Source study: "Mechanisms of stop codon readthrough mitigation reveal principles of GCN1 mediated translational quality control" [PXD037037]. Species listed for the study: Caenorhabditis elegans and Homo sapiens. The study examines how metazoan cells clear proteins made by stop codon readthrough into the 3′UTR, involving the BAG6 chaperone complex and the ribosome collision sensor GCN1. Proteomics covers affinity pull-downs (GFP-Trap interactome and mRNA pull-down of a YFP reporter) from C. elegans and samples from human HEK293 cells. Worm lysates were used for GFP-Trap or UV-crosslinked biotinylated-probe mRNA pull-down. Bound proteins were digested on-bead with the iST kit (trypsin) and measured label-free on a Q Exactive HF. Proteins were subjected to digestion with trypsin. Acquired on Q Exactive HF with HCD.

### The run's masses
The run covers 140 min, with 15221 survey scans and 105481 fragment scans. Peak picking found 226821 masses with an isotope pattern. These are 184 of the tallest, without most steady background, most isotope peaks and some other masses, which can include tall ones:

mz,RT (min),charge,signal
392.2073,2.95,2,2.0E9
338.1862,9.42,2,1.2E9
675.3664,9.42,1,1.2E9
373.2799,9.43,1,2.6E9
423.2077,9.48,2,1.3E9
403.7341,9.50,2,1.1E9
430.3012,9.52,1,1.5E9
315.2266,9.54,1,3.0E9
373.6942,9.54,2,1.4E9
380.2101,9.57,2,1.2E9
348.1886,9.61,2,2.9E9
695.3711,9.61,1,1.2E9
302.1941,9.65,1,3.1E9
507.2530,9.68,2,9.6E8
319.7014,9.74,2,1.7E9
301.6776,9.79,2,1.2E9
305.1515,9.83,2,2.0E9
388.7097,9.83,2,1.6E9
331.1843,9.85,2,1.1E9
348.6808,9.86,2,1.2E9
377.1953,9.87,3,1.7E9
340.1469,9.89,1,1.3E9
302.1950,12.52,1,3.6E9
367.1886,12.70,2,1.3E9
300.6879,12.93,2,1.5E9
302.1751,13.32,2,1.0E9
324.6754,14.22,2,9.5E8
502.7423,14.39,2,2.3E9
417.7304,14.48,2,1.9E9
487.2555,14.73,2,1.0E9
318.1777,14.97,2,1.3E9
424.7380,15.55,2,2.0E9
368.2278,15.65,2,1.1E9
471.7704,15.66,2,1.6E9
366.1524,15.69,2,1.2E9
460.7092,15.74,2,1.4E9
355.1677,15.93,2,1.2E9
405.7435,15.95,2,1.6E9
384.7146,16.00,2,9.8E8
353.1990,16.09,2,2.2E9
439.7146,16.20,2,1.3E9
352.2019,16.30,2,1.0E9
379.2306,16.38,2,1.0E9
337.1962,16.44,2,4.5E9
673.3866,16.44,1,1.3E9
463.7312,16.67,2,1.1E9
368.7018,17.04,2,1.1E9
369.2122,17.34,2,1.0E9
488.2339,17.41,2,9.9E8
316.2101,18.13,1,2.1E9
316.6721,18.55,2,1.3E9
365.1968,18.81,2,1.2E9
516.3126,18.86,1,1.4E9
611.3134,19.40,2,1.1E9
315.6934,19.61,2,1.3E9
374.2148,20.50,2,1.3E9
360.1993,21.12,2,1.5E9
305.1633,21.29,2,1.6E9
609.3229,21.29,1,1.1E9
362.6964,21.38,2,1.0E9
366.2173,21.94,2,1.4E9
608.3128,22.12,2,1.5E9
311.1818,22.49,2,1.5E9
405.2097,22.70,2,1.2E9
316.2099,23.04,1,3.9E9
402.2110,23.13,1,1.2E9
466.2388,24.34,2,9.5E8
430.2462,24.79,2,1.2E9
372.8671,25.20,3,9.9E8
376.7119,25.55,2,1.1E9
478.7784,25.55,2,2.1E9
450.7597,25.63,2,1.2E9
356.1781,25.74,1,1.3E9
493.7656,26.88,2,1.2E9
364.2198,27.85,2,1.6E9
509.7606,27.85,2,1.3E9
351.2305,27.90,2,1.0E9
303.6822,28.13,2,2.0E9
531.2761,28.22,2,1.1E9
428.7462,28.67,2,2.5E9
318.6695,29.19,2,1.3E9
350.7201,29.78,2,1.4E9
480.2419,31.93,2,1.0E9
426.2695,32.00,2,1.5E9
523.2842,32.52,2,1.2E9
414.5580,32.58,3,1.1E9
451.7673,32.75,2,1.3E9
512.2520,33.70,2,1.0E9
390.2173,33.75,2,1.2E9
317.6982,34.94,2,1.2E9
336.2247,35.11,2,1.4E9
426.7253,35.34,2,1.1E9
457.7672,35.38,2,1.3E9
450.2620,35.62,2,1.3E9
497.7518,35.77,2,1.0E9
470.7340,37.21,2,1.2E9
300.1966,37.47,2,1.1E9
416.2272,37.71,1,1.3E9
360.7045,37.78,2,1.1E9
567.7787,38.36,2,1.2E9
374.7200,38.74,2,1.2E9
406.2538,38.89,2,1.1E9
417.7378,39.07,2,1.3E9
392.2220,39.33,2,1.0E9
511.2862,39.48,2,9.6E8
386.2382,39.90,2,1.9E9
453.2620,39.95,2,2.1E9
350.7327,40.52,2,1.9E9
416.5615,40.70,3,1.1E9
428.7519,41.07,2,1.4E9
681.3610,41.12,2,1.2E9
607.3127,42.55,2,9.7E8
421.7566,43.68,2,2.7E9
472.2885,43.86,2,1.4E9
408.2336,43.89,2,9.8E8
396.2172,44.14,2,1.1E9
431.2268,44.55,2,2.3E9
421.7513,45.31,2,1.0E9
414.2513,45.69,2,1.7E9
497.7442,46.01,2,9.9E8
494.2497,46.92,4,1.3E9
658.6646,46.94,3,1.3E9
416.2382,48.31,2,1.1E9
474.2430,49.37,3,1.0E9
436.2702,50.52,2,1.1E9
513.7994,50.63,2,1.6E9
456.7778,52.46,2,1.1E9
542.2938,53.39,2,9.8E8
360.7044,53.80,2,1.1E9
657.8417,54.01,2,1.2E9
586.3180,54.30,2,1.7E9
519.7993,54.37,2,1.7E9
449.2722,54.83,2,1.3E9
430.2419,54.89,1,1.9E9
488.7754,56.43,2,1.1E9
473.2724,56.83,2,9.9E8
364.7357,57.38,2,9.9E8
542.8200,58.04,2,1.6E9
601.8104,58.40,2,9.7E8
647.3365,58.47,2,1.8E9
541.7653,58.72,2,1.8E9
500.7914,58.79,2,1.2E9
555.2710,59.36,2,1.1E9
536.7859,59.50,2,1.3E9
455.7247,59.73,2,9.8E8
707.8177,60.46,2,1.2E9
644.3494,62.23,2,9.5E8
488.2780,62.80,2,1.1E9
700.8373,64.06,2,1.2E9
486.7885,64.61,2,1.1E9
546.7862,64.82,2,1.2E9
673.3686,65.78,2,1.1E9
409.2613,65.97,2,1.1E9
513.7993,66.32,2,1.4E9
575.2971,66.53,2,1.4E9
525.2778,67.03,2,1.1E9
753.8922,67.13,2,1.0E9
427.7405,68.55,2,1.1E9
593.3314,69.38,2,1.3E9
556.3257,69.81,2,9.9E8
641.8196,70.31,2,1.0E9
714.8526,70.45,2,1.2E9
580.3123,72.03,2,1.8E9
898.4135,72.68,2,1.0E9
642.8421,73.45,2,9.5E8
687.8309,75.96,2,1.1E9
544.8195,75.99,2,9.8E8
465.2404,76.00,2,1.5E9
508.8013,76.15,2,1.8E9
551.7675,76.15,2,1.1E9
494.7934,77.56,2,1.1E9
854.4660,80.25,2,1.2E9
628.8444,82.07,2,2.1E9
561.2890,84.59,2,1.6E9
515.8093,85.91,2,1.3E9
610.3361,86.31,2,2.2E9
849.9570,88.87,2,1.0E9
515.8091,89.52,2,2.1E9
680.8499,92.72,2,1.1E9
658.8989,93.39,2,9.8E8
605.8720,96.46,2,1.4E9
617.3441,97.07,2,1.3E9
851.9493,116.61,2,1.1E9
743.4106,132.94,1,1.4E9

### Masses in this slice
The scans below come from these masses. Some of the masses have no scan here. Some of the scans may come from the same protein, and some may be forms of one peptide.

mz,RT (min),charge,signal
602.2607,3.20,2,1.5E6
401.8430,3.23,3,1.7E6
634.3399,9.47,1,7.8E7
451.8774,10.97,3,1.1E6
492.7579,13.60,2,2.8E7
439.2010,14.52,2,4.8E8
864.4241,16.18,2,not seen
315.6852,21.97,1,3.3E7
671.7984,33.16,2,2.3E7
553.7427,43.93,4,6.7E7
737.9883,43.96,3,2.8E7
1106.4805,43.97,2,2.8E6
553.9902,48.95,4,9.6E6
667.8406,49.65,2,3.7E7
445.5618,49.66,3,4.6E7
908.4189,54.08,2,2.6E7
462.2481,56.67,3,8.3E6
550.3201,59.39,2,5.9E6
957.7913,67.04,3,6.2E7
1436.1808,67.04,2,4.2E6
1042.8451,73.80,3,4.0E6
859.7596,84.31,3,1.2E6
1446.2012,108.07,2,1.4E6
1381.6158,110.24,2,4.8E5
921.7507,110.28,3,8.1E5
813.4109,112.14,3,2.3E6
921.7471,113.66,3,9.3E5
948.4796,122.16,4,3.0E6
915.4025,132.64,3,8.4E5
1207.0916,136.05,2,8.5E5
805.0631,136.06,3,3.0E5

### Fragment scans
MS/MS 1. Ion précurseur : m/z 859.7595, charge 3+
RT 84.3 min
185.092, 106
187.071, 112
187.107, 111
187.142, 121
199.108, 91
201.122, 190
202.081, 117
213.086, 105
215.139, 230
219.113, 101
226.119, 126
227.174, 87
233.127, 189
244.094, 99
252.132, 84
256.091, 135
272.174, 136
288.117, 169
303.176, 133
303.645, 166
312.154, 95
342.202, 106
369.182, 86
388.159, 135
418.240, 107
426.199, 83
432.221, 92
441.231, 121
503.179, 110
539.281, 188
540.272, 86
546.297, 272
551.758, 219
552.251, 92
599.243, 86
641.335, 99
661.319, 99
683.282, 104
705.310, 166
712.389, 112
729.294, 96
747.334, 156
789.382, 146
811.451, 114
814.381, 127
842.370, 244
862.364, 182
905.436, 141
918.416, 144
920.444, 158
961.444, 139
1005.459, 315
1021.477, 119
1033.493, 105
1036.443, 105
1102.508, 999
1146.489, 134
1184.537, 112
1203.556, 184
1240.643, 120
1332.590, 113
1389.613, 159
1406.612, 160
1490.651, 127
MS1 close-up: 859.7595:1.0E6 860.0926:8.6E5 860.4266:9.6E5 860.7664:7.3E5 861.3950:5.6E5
First choice: APTIETVVLYTGETPSEQDQGK(cm)R - 60%
Peak labels: b3-18 (252.132); int(TGE) (288.117); y3 (418.240); int(PTIE) (441.231); y4 (546.297); y9^2 (551.758); y5 (661.319); b7 (712.389); y6 (789.382); b8 (811.451); y7 (918.416); y8 (1005.459); y18^2 (1033.493); y9 (1102.508); y10 (1203.556); y11 (1332.590); y12 (1389.613); y13 (1490.651)

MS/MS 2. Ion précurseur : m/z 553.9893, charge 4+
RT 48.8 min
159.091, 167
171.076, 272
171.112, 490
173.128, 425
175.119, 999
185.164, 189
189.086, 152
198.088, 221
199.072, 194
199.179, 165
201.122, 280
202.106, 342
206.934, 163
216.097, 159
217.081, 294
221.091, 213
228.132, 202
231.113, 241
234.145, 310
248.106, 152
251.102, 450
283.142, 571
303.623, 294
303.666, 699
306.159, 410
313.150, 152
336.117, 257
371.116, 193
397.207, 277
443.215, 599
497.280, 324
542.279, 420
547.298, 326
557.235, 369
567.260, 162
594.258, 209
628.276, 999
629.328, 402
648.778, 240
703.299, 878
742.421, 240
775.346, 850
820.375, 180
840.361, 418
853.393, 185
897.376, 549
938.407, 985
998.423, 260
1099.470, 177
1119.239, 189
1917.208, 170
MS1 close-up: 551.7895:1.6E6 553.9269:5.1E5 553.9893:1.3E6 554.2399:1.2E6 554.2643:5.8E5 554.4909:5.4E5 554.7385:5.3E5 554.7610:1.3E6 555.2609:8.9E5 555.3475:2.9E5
First choice: no confident match

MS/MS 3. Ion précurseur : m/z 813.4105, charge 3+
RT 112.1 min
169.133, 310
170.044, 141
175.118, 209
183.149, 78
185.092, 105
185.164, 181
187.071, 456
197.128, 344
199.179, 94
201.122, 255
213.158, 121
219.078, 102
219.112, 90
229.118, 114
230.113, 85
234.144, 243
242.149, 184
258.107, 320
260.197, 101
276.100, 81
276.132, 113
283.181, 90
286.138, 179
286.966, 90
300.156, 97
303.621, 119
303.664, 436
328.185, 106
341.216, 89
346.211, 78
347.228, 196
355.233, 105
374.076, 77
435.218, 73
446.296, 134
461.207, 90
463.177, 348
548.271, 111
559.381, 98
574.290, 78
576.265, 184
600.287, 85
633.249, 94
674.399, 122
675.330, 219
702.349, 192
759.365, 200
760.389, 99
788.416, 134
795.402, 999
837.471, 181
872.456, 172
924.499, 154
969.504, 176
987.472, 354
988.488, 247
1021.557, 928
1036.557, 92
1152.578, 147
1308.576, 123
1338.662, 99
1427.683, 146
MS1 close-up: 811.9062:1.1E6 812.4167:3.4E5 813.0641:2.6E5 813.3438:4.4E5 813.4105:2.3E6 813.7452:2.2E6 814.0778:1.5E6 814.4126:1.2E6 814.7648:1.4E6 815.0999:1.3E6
First choice: ILQM(ox)AEGIDIGEMPSYDLVLSK - 99%
Peak labels: a2 (199.179); y2 (234.144); int(AEG) (258.107); int(GID) (286.138); int(EGI) (300.156); int(DLV) (328.185); y3 (347.228); b3 (355.233); y4 (446.296); int(PSYD) (463.177); y5 (559.381); int(PSYDL) (576.265); y6 (674.399); int(PSYDLV) (675.330); b6 (702.349); b7 (759.365); y7 (837.471); b8 (872.456); y8 (924.499); b9 (987.472); y9 (1021.557); y10 (1152.578); y12 (1338.662)

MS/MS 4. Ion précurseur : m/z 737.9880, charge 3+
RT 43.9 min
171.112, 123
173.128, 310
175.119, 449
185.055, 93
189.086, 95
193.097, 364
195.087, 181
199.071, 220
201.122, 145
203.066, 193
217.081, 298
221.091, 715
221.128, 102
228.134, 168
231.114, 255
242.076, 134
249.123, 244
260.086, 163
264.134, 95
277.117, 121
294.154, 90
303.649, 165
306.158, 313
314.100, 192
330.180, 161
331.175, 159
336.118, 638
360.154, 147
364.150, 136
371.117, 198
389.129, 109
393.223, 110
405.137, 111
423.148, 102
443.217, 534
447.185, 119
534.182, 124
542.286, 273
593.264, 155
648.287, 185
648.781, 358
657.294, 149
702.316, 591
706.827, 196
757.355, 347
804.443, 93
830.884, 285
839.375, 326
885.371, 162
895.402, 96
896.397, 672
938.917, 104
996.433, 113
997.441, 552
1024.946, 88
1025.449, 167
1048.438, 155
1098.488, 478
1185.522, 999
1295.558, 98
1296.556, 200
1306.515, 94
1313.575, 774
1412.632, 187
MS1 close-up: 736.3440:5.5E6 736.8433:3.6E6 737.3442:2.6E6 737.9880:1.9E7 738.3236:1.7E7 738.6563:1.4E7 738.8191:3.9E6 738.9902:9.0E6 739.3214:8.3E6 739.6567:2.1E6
First choice: YGDSEFTVQSTTGHC(cam)VHMR - 99%
Peak labels: int(TV-28) (173.128); y1 (175.119); int(DS-18) (185.055); int(ST) (189.086); a2 (193.097); int(GH) (195.087); int(SE-18) (199.071); int(TV) (201.122); int(DS) (203.066); int(SE) (217.081); b2 (221.091); int(FT-28) (221.128); int(VQ) (228.134); int(FT-18) (231.114); int(GDS-18) (242.076); int(FT) (249.123); int(GDS) (260.086); int(EF) (277.117); y2 (306.158); b3 (336.118); int(SEF) (364.150); int(GDSE) (389.129); b4-18 (405.137); b4 (423.148); y3 (443.217); b5-18 (534.182); y4 (542.286); y10^2 (593.264); y11-18^2 (648.287); y11-17^2 (648.781); y11^2 (657.294); y5 (702.316); y12^2 (706.827); y13^2 (757.355); y14^2 (830.884); y6 (839.375); b16^2 (885.371); y15^2 (895.402); y7 (896.397); y16^2 (938.917); y17^2 (996.433); y8 (997.441); y18^2 (1024.946); y18^2 iso1 (1025.449); y9 (1098.488); y10 (1185.522); y11-18 (1295.558); y11-17 (1296.556); y11 (1313.575)

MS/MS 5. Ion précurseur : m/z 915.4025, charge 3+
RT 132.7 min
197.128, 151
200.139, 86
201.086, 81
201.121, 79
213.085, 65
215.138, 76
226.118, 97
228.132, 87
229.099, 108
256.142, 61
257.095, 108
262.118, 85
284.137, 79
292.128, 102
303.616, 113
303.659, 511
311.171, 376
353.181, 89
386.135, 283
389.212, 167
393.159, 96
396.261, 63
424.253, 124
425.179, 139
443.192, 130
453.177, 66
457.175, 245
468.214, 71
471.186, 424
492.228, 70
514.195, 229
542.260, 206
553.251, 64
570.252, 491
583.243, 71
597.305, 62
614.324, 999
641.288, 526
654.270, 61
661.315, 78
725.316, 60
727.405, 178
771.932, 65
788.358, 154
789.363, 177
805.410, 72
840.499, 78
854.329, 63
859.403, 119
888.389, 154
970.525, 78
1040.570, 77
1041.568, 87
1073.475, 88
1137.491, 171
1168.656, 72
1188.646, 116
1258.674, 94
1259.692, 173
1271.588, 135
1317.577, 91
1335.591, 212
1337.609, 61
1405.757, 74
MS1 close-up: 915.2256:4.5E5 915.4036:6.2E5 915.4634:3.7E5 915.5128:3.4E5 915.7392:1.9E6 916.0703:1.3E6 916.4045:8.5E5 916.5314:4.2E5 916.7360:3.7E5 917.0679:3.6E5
First choice: C(pyrocam)LEAGINFMVYQPTPWEAASDSM(ox)K - 40%
Peak labels: a2 (229.099); b2 (257.095); y5^2 (292.128); b3 (386.135); b4 (457.175); b5 (514.195); y5 (583.243); y6 (654.270); y7-64 (661.315); y7 (725.316); b8 (888.389); y10 (1137.491); y12-64 (1271.588); y12-18 (1317.577); y12 (1335.591)

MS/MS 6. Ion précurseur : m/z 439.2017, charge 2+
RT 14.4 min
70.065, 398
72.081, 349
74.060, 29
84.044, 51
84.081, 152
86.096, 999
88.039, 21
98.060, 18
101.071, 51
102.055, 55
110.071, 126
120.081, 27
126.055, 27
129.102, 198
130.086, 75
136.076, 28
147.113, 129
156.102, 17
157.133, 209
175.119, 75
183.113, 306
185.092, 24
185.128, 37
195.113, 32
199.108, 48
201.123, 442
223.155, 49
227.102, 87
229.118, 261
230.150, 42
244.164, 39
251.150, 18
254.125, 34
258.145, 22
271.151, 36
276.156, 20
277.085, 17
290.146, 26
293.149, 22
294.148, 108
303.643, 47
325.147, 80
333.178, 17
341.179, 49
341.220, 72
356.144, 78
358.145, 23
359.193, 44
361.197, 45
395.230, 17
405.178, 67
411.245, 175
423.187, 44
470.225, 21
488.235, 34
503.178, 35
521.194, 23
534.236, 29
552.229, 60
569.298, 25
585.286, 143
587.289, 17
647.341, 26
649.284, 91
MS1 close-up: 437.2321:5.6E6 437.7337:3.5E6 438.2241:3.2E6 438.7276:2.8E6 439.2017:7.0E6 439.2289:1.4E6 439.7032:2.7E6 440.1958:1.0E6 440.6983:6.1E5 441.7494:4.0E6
First choice: LDPEEM(ox)K - 75%
Peak labels: P immonium (70.065); E-18 immonium (84.044); K-17 immonium (84.081); L/I immonium (86.096); D immonium (88.039); E immonium (102.055); y1-18 (129.102); y1-17 (130.086); y1 (147.113); int(PE-28) (199.108); a2 (201.123); int(PE) (227.102); b2 (229.118); y2-64 (230.150); int(EM(ox)) (277.085); y5-64^2 (293.149); y2 (294.148); y5^2 (325.147); int(PEE) (356.144); y3-64 (359.193); y3-18 (405.178); y3 (423.187); y4-64 (488.235); int(PEEM(ox)) (503.178); y4 (552.229); y5-64 (585.286); y5 (649.284)

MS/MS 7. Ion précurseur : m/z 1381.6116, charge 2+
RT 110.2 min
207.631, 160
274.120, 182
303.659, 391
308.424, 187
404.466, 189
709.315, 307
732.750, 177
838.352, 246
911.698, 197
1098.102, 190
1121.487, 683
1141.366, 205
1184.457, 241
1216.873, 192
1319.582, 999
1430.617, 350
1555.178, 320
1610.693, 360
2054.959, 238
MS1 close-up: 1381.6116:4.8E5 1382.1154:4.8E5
First choice: C(cam)LEAGINFM(ox)VYQPTPWEAASDSMK as its M+1 isotope - 50%; else C(cam)LEAGIN(deam)FM(ox)VYQPTPWEAASDSMK - 40%
Peak labels for the leading candidate: b2 (274.120); y7 (709.315); y8 (838.352); y10 (1121.487); y12 (1319.582); y13-17 (1430.617); y14 (1610.693)

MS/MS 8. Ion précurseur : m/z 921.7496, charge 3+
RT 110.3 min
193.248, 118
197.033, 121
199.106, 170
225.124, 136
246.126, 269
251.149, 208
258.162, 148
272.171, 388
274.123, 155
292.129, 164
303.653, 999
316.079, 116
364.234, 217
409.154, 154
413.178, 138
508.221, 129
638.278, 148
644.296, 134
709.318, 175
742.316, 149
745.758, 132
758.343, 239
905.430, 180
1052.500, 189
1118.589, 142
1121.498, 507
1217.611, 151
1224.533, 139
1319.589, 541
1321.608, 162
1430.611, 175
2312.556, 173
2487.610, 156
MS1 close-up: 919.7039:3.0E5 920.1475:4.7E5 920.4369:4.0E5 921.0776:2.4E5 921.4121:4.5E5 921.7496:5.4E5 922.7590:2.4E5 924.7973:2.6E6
First choice: C(cam)LEAGINFM(ox)VYQPTPWEAASDSMK as its M+2 isotope - 90%
Peak labels: a2 (246.126); b2 (274.123); int(NFM(ox)) (409.154); int(PWE) (413.178); int(NFM(ox)V) (508.221); y6 (638.278); b6 (644.296); y7 (709.318); b7 (758.343); b8 (905.430); y10 (1121.498); y12 (1319.589); y13-17 (1430.611)

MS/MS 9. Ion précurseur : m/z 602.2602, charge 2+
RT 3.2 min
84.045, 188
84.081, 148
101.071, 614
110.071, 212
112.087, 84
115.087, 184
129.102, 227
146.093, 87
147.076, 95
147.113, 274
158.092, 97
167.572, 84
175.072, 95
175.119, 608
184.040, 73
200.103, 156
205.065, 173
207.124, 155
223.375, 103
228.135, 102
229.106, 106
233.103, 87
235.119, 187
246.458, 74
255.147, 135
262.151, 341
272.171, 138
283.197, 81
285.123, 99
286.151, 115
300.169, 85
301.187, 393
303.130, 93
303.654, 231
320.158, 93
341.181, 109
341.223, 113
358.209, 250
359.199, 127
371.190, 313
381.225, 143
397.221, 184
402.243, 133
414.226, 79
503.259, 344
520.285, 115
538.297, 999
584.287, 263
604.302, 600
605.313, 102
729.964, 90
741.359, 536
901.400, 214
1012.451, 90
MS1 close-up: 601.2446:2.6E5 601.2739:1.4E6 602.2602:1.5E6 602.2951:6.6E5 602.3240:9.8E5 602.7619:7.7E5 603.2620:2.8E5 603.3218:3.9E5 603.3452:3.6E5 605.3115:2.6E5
First choice: SSQC(cam)HTGSSPR - 99%
Peak labels: Q-17 immonium (84.045); Q immonium (101.071); H immonium (110.071); R-17 immonium (112.087); a2 (147.076); y1-17 (158.092); b2 (175.072); y1 (175.119); y2-17 (255.147); y2 (272.171); b3-18 (285.123); b3 (303.130); y3 (359.199); y7^2 (371.190); y5 (503.259); y6 (604.302); y7 (741.359); y8 (901.400)

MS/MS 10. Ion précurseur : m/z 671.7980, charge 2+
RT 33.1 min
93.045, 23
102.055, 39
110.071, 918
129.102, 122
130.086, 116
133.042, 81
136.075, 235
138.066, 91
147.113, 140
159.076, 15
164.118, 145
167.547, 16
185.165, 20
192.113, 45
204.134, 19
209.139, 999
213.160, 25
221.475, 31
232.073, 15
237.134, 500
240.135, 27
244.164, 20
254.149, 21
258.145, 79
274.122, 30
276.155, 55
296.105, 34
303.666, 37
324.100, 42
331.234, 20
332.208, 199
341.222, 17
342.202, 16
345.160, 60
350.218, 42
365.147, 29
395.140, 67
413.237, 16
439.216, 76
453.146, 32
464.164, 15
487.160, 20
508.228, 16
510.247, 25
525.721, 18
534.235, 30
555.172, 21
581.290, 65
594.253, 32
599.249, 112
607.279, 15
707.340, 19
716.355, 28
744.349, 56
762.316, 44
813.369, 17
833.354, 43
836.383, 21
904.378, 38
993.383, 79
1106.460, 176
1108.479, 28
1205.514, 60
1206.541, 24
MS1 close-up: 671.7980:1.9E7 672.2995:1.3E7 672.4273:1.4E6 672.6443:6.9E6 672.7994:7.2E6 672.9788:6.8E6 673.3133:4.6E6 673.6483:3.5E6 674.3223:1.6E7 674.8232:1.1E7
First choice: HVLC(cam)AYC(cam)YEK - 99%
Peak labels: E immonium (102.055); H immonium (110.071); y1-18 (129.102); y1-17 (130.086); C(cam) immonium (133.042); Y immonium (136.075); y1 (147.113); int(VL-28) (185.165); a2 (209.139); int(VL) (213.160); int(C(cam)A) (232.073); b2 (237.134); y2-18 (258.145); int(LC(cam)) (274.122); y2 (276.155); int(YC(cam)-28) (296.105); int(YC(cam)) (324.100); b3-18 (332.208); int(LC(cam)A) (345.160); b3 (350.218); int(C(cam)AY) (395.140); y3 (439.216); int(C(cam)YE) (453.146); int(YC(cam)Y) (487.160); b4 (510.247); int(C(cam)AYC(cam)) (555.172); b5 (581.290); y4 (599.249); a6 (716.355); b6 (744.349); y5 (762.316); y6 (833.354); b7 (904.378); y7 (993.383); y8 (1106.460); y9 (1205.514)

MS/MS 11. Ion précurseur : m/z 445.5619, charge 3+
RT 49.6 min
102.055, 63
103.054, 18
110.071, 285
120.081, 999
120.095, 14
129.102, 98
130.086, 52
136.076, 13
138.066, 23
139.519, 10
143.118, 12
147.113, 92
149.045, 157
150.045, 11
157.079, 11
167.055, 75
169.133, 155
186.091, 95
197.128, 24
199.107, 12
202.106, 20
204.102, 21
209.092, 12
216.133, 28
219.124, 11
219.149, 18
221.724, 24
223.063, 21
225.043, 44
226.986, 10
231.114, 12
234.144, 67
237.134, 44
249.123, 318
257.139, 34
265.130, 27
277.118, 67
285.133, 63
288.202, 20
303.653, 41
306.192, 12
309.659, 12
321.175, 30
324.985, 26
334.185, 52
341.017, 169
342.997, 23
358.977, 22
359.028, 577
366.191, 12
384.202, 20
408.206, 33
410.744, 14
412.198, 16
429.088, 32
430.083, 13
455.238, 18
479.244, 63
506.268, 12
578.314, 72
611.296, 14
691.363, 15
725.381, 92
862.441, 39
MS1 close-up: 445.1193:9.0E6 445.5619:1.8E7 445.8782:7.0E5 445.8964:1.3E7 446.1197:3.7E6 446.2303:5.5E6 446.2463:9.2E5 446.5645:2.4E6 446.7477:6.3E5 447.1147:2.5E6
First choice: FEPVHFVASSSK - 99%
Peak labels: E immonium (102.055); H immonium (110.071); F immonium (120.081); y1-18 (129.102); y1-17 (130.086); y1 (147.113); int(PV-28) (169.133); int(PV) (197.128); y2-18 (216.133); y2 (234.144); int(VH) (237.134); a2 (249.123); int(HF-28) (257.139); b2 (277.118); int(HF) (285.133); y3 (321.175); int(PVH) (334.185); int(VHF) (384.202); y4 (408.206); int(HFVA) (455.238); y5 (479.244); y6 (578.314); y7 (725.381); y8 (862.441)

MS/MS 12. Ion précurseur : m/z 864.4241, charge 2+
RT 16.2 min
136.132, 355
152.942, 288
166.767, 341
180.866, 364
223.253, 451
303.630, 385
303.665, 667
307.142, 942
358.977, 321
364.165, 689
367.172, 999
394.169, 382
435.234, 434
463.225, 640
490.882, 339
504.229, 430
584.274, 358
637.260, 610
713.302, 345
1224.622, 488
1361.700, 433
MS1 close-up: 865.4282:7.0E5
First choice: TQHHVEALVEHQN(deam)GK - 35%; else TQHHVEALVEHQ(deam)NGK - 20%
Peak labels for the leading candidate: b3 (367.172); b4 (504.229); y5 (584.274); y11 (1224.622); y12 (1361.700)

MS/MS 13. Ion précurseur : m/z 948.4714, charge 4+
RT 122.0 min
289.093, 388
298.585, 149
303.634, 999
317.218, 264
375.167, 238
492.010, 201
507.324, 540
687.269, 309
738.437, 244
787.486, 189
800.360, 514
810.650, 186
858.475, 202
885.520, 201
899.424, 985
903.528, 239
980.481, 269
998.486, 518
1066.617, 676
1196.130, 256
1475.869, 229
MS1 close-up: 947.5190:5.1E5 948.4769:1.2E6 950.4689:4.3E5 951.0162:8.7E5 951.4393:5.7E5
First choice: HTFGEDLVVC(cam)Q(deam)IGM(ox)SSYEFPPALKPPEDLVVLGK as its M+1 isotope - 30%; else HTFGEDLVVC(cam)QIGM(ox)SSYEFPPALKPPEDLVVLGK as its M+2 isotope - 25%
Peak labels for the leading candidate: y3 (317.218); int(PPALK) (507.324); b6 (687.269); y14^2 (738.437); b7 (800.360); b8 (899.424); b9-18 (980.481); b9 (998.486); y10 (1066.617); y14 (1475.869)

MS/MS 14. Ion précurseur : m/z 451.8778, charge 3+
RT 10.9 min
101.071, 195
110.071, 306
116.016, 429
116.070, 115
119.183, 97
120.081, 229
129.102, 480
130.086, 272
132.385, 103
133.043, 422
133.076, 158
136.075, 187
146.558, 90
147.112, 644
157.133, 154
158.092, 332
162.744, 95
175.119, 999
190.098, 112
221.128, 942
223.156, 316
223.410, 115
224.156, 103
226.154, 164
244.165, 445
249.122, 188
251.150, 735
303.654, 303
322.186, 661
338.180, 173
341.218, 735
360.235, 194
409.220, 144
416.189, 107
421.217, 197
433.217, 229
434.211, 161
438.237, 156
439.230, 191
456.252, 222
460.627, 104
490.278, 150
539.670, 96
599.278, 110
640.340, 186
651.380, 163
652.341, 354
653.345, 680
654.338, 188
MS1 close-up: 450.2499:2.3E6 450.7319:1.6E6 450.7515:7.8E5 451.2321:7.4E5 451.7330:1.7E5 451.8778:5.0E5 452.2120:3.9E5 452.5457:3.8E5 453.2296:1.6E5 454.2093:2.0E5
First choice: HLSTC(cam)DGQNPPK - 99%
Peak labels: Q immonium (101.071); H immonium (110.071); y1-18 (129.102); y1-17 (130.086); C(cam) immonium (133.043); y1 (147.112); a2 (223.156); y2-18 (226.154); y2 (244.165); b2 (251.150); b3 (338.180); y3 (341.218); b4-18 (421.217); y4-17 (438.237); b4 (439.230); y6 (640.340)

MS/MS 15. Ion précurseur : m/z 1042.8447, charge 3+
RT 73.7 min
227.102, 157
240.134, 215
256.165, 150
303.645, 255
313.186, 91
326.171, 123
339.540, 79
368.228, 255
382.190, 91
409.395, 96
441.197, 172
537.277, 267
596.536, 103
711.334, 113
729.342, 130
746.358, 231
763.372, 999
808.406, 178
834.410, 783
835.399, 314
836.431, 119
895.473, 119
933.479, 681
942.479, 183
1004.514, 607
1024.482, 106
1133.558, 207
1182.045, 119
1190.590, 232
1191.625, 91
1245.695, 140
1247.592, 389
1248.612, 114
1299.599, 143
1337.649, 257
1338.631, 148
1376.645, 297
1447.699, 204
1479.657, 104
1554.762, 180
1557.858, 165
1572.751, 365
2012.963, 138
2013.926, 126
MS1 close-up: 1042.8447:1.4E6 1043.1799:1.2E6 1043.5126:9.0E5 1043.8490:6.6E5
First choice: AALSTSSEPAAKPEVDPVENEAVAPEFTNR - 90%
Peak labels: int(EP) (227.102); int(PAA) (240.134); b3 (256.165); int(PEV) (326.171); int(PAAK) (368.228); y6^2 (382.190); int(PEVD) (441.197); y4 (537.277); b8-18 (729.342); y6 (763.372); y7 (834.410); y15-18^2 (835.399); y8 (933.479); y9 (1004.514); y10 (1133.558); y22^2 (1190.590); y11 (1247.592); y12 (1376.645); b16 (1554.762); y14 (1572.751); y18 (2012.963)

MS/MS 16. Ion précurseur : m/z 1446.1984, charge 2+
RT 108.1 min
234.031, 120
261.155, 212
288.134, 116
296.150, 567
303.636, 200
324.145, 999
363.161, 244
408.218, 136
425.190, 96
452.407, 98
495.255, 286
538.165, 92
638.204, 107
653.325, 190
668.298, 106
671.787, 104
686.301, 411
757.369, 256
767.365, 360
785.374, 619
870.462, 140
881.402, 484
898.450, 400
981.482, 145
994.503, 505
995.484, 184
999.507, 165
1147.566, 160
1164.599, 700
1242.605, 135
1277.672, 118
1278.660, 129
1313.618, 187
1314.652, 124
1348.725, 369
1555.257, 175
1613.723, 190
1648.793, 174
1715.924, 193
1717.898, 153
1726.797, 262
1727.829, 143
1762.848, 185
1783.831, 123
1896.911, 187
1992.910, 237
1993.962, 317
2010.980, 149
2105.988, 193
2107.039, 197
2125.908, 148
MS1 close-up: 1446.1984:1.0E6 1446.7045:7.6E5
First choice: HWTNFVITENANDAIGILNNSASFNK as its M+1 isotope - 90%
Peak labels: y2 (261.155); int(WT) (288.134); a2 (296.150); b2 (324.145); y3 (408.218); b3 (425.190); y4 (495.255); y6 (653.325); b5-18 (668.298); b5 (686.301); a6 (757.369); y7 (767.365); b6 (785.374); a7 (870.462); y8 (881.402); b7 (898.450); b8-18 (981.482); y9 (994.503); b8 (999.507); y11-17 (1147.566); y11 (1164.599); b10 (1242.605); y12 (1277.672); b11 (1313.618); y13 (1348.725); b14 (1613.723); y16 (1648.793); b15 (1726.797); y17 (1762.848); b16 (1783.831); b17 (1896.911); b19-18 (2105.988); b19-17 (2107.039)

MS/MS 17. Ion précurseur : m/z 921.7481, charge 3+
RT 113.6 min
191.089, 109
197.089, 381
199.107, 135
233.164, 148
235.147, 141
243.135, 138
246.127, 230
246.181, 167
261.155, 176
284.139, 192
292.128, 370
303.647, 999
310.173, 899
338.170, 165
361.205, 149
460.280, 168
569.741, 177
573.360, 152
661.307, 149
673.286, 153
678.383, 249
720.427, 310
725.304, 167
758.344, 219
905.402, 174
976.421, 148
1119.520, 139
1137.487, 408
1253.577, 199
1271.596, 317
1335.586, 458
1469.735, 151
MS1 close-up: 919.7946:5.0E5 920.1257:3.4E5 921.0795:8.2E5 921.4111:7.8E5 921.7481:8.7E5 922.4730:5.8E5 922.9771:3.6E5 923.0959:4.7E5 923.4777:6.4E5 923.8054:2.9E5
First choice: C(cam)LEAGINFMVYQPTPWEAASDSM(ox)K as its M+2 isotope - 90%
Peak labels: a2 (246.127); y5^2 (292.128); y7-64 (661.307); y7 (725.304); b7 (758.344); b8 (905.402); y10 (1137.487); y12 (1335.586)

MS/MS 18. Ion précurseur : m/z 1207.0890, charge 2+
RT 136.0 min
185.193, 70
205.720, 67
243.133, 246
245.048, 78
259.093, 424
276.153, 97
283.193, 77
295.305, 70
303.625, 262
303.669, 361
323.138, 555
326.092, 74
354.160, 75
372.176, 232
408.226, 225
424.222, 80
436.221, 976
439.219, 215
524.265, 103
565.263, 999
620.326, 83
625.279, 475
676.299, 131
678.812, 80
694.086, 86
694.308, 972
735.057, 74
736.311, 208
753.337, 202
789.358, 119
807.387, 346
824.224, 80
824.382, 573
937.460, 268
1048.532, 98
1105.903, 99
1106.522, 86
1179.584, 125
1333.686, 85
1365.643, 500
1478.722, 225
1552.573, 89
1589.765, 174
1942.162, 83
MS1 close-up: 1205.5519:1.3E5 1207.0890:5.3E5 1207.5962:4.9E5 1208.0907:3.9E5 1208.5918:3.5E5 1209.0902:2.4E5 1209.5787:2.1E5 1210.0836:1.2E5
First choice: (fo)-FFLEEIQLGEELLAQGEYEK - 85%
Peak labels: int(LE) (243.133); int(EE) (259.093); y2 (276.153); b2 (323.138); int(LEE) (372.176); a3 (408.226); b3 (436.221); y3 (439.219); b4 (565.263); y5 (625.279); b5-18 (676.299); b5 (694.308); y6-17 (736.311); y6 (753.337); b6 (807.387); y7 (824.382); y8 (937.460); b8 (1048.532); y10 (1179.584); y12 (1365.643); y13 (1478.722); y14-17 (1589.765)

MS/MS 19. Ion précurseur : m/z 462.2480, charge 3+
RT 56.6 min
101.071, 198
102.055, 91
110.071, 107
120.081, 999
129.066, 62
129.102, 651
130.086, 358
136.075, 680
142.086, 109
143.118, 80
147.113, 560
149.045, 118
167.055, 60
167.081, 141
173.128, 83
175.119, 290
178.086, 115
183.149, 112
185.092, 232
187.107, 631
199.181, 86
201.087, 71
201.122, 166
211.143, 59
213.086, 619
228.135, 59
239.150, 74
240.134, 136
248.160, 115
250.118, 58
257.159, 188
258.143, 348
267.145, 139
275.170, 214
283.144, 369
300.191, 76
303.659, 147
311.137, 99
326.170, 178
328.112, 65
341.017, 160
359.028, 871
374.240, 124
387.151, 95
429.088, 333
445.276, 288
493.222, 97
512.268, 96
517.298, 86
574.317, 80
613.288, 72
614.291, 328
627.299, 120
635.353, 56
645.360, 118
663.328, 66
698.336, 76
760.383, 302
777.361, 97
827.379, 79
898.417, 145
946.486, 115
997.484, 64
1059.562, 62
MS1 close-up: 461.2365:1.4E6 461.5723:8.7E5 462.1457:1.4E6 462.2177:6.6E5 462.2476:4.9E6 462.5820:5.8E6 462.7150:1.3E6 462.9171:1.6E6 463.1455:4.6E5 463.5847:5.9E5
First choice: LPDLK(cm)DAEAVQK - 75%
Peak labels: Q immonium (101.071); E immonium (102.055); y1-18 (129.102); y1-17 (130.086); y1 (147.113); a2 (183.149); b2 (211.143); y2-18 (257.159); y2-17 (258.143); y2 (275.170); b3 (326.170); y3 (374.240); int(DAEA) (387.151); y4 (445.276); int(PDLK(cm)) (512.268); y5 (574.317); int(PDLK(cm)D) (627.299); y6 (645.360); int(PDLK(cm)DA) (698.336); y7 (760.383); y8 (946.486); y9 (1059.562)

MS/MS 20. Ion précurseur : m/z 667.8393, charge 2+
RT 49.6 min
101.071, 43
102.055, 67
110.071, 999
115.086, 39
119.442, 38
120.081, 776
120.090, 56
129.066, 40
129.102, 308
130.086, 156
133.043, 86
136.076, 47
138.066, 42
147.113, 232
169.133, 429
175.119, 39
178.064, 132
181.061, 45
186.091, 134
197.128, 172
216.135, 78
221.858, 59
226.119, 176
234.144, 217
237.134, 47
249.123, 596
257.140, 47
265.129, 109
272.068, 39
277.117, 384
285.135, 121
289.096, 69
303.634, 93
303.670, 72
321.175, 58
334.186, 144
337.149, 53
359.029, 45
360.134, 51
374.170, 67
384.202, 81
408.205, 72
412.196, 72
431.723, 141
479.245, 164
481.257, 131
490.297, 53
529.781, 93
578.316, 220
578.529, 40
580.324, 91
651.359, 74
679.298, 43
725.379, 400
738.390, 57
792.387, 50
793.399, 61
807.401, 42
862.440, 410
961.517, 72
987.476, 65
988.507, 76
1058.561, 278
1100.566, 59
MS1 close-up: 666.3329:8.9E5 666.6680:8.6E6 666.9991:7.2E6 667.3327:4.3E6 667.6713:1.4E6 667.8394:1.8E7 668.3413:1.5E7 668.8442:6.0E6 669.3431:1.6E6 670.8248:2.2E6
Same neutral mass as scan 11, at another charge and at about the same time. The peaks in common include scan 11's y1, y2, y3, y4, y5, y6, y7 and y8.
First choice: FEPVHFVASSSK - 99%
Peak labels: E immonium (102.055); H immonium (110.071); F immonium (120.081); y1-18 (129.102); y1-17 (130.086); y1 (147.113); int(PV-28) (169.133); int(PV) (197.128); y2-18 (216.135); y2 (234.144); int(VH) (237.134); a2 (249.123); int(HF-28) (257.140); b2 (277.117); int(HF) (285.135); y3 (321.175); int(PVH) (334.186); b3 (374.170); int(VHF) (384.202); y4 (408.205); y8^2 (431.723); y5 (479.245); y9^2 (481.257); y10^2 (529.781); y6 (578.316); int(PVHFV) (580.324); int(PVHFVA) (651.359); y7 (725.379); y8 (862.440); y10 (1058.561)

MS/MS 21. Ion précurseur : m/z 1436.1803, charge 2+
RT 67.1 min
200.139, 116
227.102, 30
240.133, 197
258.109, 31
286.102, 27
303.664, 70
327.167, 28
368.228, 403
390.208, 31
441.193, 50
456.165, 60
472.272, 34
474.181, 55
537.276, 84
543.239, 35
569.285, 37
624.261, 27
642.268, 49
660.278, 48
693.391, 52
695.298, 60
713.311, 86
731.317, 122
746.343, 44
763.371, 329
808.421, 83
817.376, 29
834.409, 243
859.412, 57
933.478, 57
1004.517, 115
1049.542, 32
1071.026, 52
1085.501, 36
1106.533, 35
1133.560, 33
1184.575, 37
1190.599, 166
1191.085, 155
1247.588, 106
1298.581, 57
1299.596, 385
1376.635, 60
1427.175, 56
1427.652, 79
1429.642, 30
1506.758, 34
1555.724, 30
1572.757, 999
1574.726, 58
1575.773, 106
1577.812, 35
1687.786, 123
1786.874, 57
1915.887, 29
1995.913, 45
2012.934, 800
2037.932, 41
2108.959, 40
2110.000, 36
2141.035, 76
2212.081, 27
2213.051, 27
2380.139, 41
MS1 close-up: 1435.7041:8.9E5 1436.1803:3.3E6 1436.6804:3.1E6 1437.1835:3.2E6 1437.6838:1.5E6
Compared with scan 15, the neutral mass is about 255.17 Da lighter. The peaks in common include scan 15's y8, y9, y10, y11, y12, y14, y18 and y22^2. Moved by the same mass: scan 15's b16 to 1299.596 (b13 here).
First choice: STSSEPAAKPEVDPVENEAVAPEFTNR - 99%
Peak labels: int(AK) (200.139); int(EP) (227.102); int(PAA) (240.133); b3-18 (258.109); int(PAAK) (368.228); y3 (390.208); int(PEVD) (441.193); b5-18 (474.181); y4 (537.276); b7-18 (642.268); b7 (660.278); b8-18 (713.311); b8 (731.317); y6-17 (746.343); y6 (763.371); y7-17 (817.376); y7 (834.409); b9 (859.412); y8 (933.478); y9 (1004.517); y19^2 (1071.026); b11 (1085.501); y20^2 (1106.533); y10 (1133.560); b12 (1184.575); y22^2 (1190.599); y11 (1247.588); b13 (1299.596); y12 (1376.635); prec-18^2 (1427.175); prec-17^2 (1427.652); y14-17 (1555.724); y14 (1572.757); y15 (1687.786); y16 (1786.874); y17 (1915.887); y18-17 (1995.913); y18 (2012.934); b20 (2037.932); b21 (2108.959); y19 (2141.035); y20 (2212.081); y22 (2380.139)

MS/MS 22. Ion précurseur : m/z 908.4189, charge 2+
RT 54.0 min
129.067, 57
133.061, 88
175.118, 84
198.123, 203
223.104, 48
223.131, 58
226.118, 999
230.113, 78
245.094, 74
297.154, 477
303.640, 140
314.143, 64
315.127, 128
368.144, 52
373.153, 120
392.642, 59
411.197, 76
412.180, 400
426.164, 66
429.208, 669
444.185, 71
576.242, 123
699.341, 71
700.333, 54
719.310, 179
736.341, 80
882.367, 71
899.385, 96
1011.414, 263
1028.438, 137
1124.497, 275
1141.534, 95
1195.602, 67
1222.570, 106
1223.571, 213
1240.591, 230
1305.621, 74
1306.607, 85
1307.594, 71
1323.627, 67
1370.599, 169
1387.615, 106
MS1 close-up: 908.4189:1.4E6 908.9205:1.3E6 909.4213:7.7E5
First choice: QEGQVGHYELVM(ox)PQAN - 99%
Peak labels: y1 (133.061); int(PQ-28) (198.123); int(PQ) (226.118); a2 (230.113); int(M(ox)P) (245.094); int(PQA) (297.154); y3-18 (314.143); b3 (315.127); int(M(ox)PQ) (373.153); y4-18 (411.197); y4-17 (412.180); b4-17 (426.164); y4 (429.208); y5 (576.242); b7-17 (719.310); b7 (736.341); b8-17 (882.367); b8 (899.385); b9-17 (1011.414); b9 (1028.438); b10-17 (1124.497); b10 (1141.534); b11-18 (1222.570); b11-17 (1223.571); b11 (1240.591); b12-64 (1323.627); b12-17 (1370.599); b12 (1387.615)

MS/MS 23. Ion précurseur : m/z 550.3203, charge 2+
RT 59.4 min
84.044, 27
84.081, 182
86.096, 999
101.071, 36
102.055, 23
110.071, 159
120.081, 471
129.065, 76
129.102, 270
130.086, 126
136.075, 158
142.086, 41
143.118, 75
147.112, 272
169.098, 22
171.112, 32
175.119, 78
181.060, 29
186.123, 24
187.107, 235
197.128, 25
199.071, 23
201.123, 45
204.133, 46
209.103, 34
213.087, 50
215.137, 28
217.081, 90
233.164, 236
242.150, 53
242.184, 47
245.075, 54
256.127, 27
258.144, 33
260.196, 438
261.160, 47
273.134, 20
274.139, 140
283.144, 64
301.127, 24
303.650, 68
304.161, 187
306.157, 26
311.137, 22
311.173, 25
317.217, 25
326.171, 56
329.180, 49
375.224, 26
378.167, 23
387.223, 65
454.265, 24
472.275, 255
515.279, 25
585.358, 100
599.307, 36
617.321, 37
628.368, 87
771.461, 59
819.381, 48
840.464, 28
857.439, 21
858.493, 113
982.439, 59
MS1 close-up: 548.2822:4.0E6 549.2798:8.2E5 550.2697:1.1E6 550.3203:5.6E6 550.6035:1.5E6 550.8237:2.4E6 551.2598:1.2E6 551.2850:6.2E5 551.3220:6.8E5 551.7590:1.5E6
First choice: AGLSK(cm)LPDLK - 75%
Peak labels: K-17 immonium (84.081); L/I immonium (86.096); a2 (101.071); b2 (129.065); y1-18 (129.102); y1-17 (130.086); int(GL-28) (143.118); y1 (147.112); int(GL) (171.112); int(LS) (201.123); int(PD) (213.087); b3 (242.150); y2-18 (242.184); int(SK(cm)-18) (256.127); b5^2 (258.144); y2 (260.196); int(SK(cm)) (274.139); b4-18 (311.173); int(LPD) (326.171); b4 (329.180); y3 (375.224); int(LSK(cm)) (387.223); y4-18 (454.265); y4 (472.275); b5 (515.279); y5 (585.358); b6 (628.368); y6 (771.461); y7 (858.493)

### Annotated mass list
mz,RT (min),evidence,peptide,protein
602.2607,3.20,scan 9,SSQC(cam)HTGSSPR,NKRF
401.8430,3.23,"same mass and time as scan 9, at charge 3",SSQC(cam)HTGSSPR,NKRF
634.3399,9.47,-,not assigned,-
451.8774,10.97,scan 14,HLSTC(cam)DGQNPPK,NKRF
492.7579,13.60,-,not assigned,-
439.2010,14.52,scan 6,LDPEEM(ox)K (uncertain),"TOMM5, if the peptide is right"
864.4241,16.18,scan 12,TQHHVEALVEHQN(deam)GK (only a guess),"MRPL18, if the peptide is right"
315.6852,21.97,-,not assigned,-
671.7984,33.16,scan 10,HVLC(cam)AYC(cam)YEK,MRPL32
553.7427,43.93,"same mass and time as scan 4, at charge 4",YGDSEFTVQSTTGHC(cam)VHMR,HNRNPF
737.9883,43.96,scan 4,YGDSEFTVQSTTGHC(cam)VHMR,HNRNPF
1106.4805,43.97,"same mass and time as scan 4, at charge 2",YGDSEFTVQSTTGHC(cam)VHMR,HNRNPF
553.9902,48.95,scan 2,not assigned,-
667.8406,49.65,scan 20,FEPVHFVASSSK,NKRF
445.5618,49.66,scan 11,FEPVHFVASSSK,NKRF
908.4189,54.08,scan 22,QEGQVGHYELVM(ox)PQAN,NKRF
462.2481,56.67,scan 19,LPDLK(cm)DAEAVQK (uncertain),"TOMM20, if the peptide is right"
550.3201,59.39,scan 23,AGLSK(cm)LPDLK (uncertain),"TOMM20, if the peptide is right"
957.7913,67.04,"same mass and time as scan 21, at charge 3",STSSEPAAKPEVDPVENEAVAPEFTNR,MRPL18
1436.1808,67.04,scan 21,STSSEPAAKPEVDPVENEAVAPEFTNR,MRPL18
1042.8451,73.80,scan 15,AALSTSSEPAAKPEVDPVENEAVAPEFTNR,MRPL18
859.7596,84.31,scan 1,APTIETVVLYTGETPSEQDQGK(cm)R (uncertain),"MRPL32, if the peptide is right"
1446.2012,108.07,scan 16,HWTNFVITENANDAIGILNNSASFNK as its M+1 isotope,NKRF
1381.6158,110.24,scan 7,C(cam)LEAGINFM(ox)VYQPTPWEAASDSMK as its M+1 isotope (uncertain),MRPL18
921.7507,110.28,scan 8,C(cam)LEAGINFM(ox)VYQPTPWEAASDSMK as its M+2 isotope,MRPL18
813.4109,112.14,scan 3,ILQM(ox)AEGIDIGEMPSYDLVLSK,NKRF
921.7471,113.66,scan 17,C(cam)LEAGINFMVYQPTPWEAASDSM(ox)K as its M+2 isotope,MRPL18
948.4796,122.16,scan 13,HTFGEDLVVC(cam)Q(deam)IGM(ox)SSYEFPPALKPPEDLVVLGK as its M+1 isotope (only a guess),"NKRF, if the peptide is right"
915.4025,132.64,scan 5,C(pyrocam)LEAGINFMVYQPTPWEAASDSM(ox)K (only a guess),"MRPL18, if the peptide is right"
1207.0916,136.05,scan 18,(fo)-FFLEEIQLGEELLAQGEYEK,TOMM20
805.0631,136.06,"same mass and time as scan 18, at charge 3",(fo)-FFLEEIQLGEELLAQGEYEK,TOMM20

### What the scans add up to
- Scans 3, 9, 11, 14, 16, 20 and 22: 6 peptides of NF-kappa-B-repressing factor (NKRF, O15226, Homo sapiens). These scans cover residues 4-25, 33-44, 57-68, 336-361, 421-431 and 675-690 of its 690 residues. Scan 13 may belong here too.
- Scans 7, 8, 15, 17 and 21: 3 peptides of Large ribosomal subunit protein uL18m (MRPL18, Q9H0U6, Homo sapiens). These scans cover residues 22-51 and 136-159 of its 180 residues. Scans 5 and 12 may belong here too.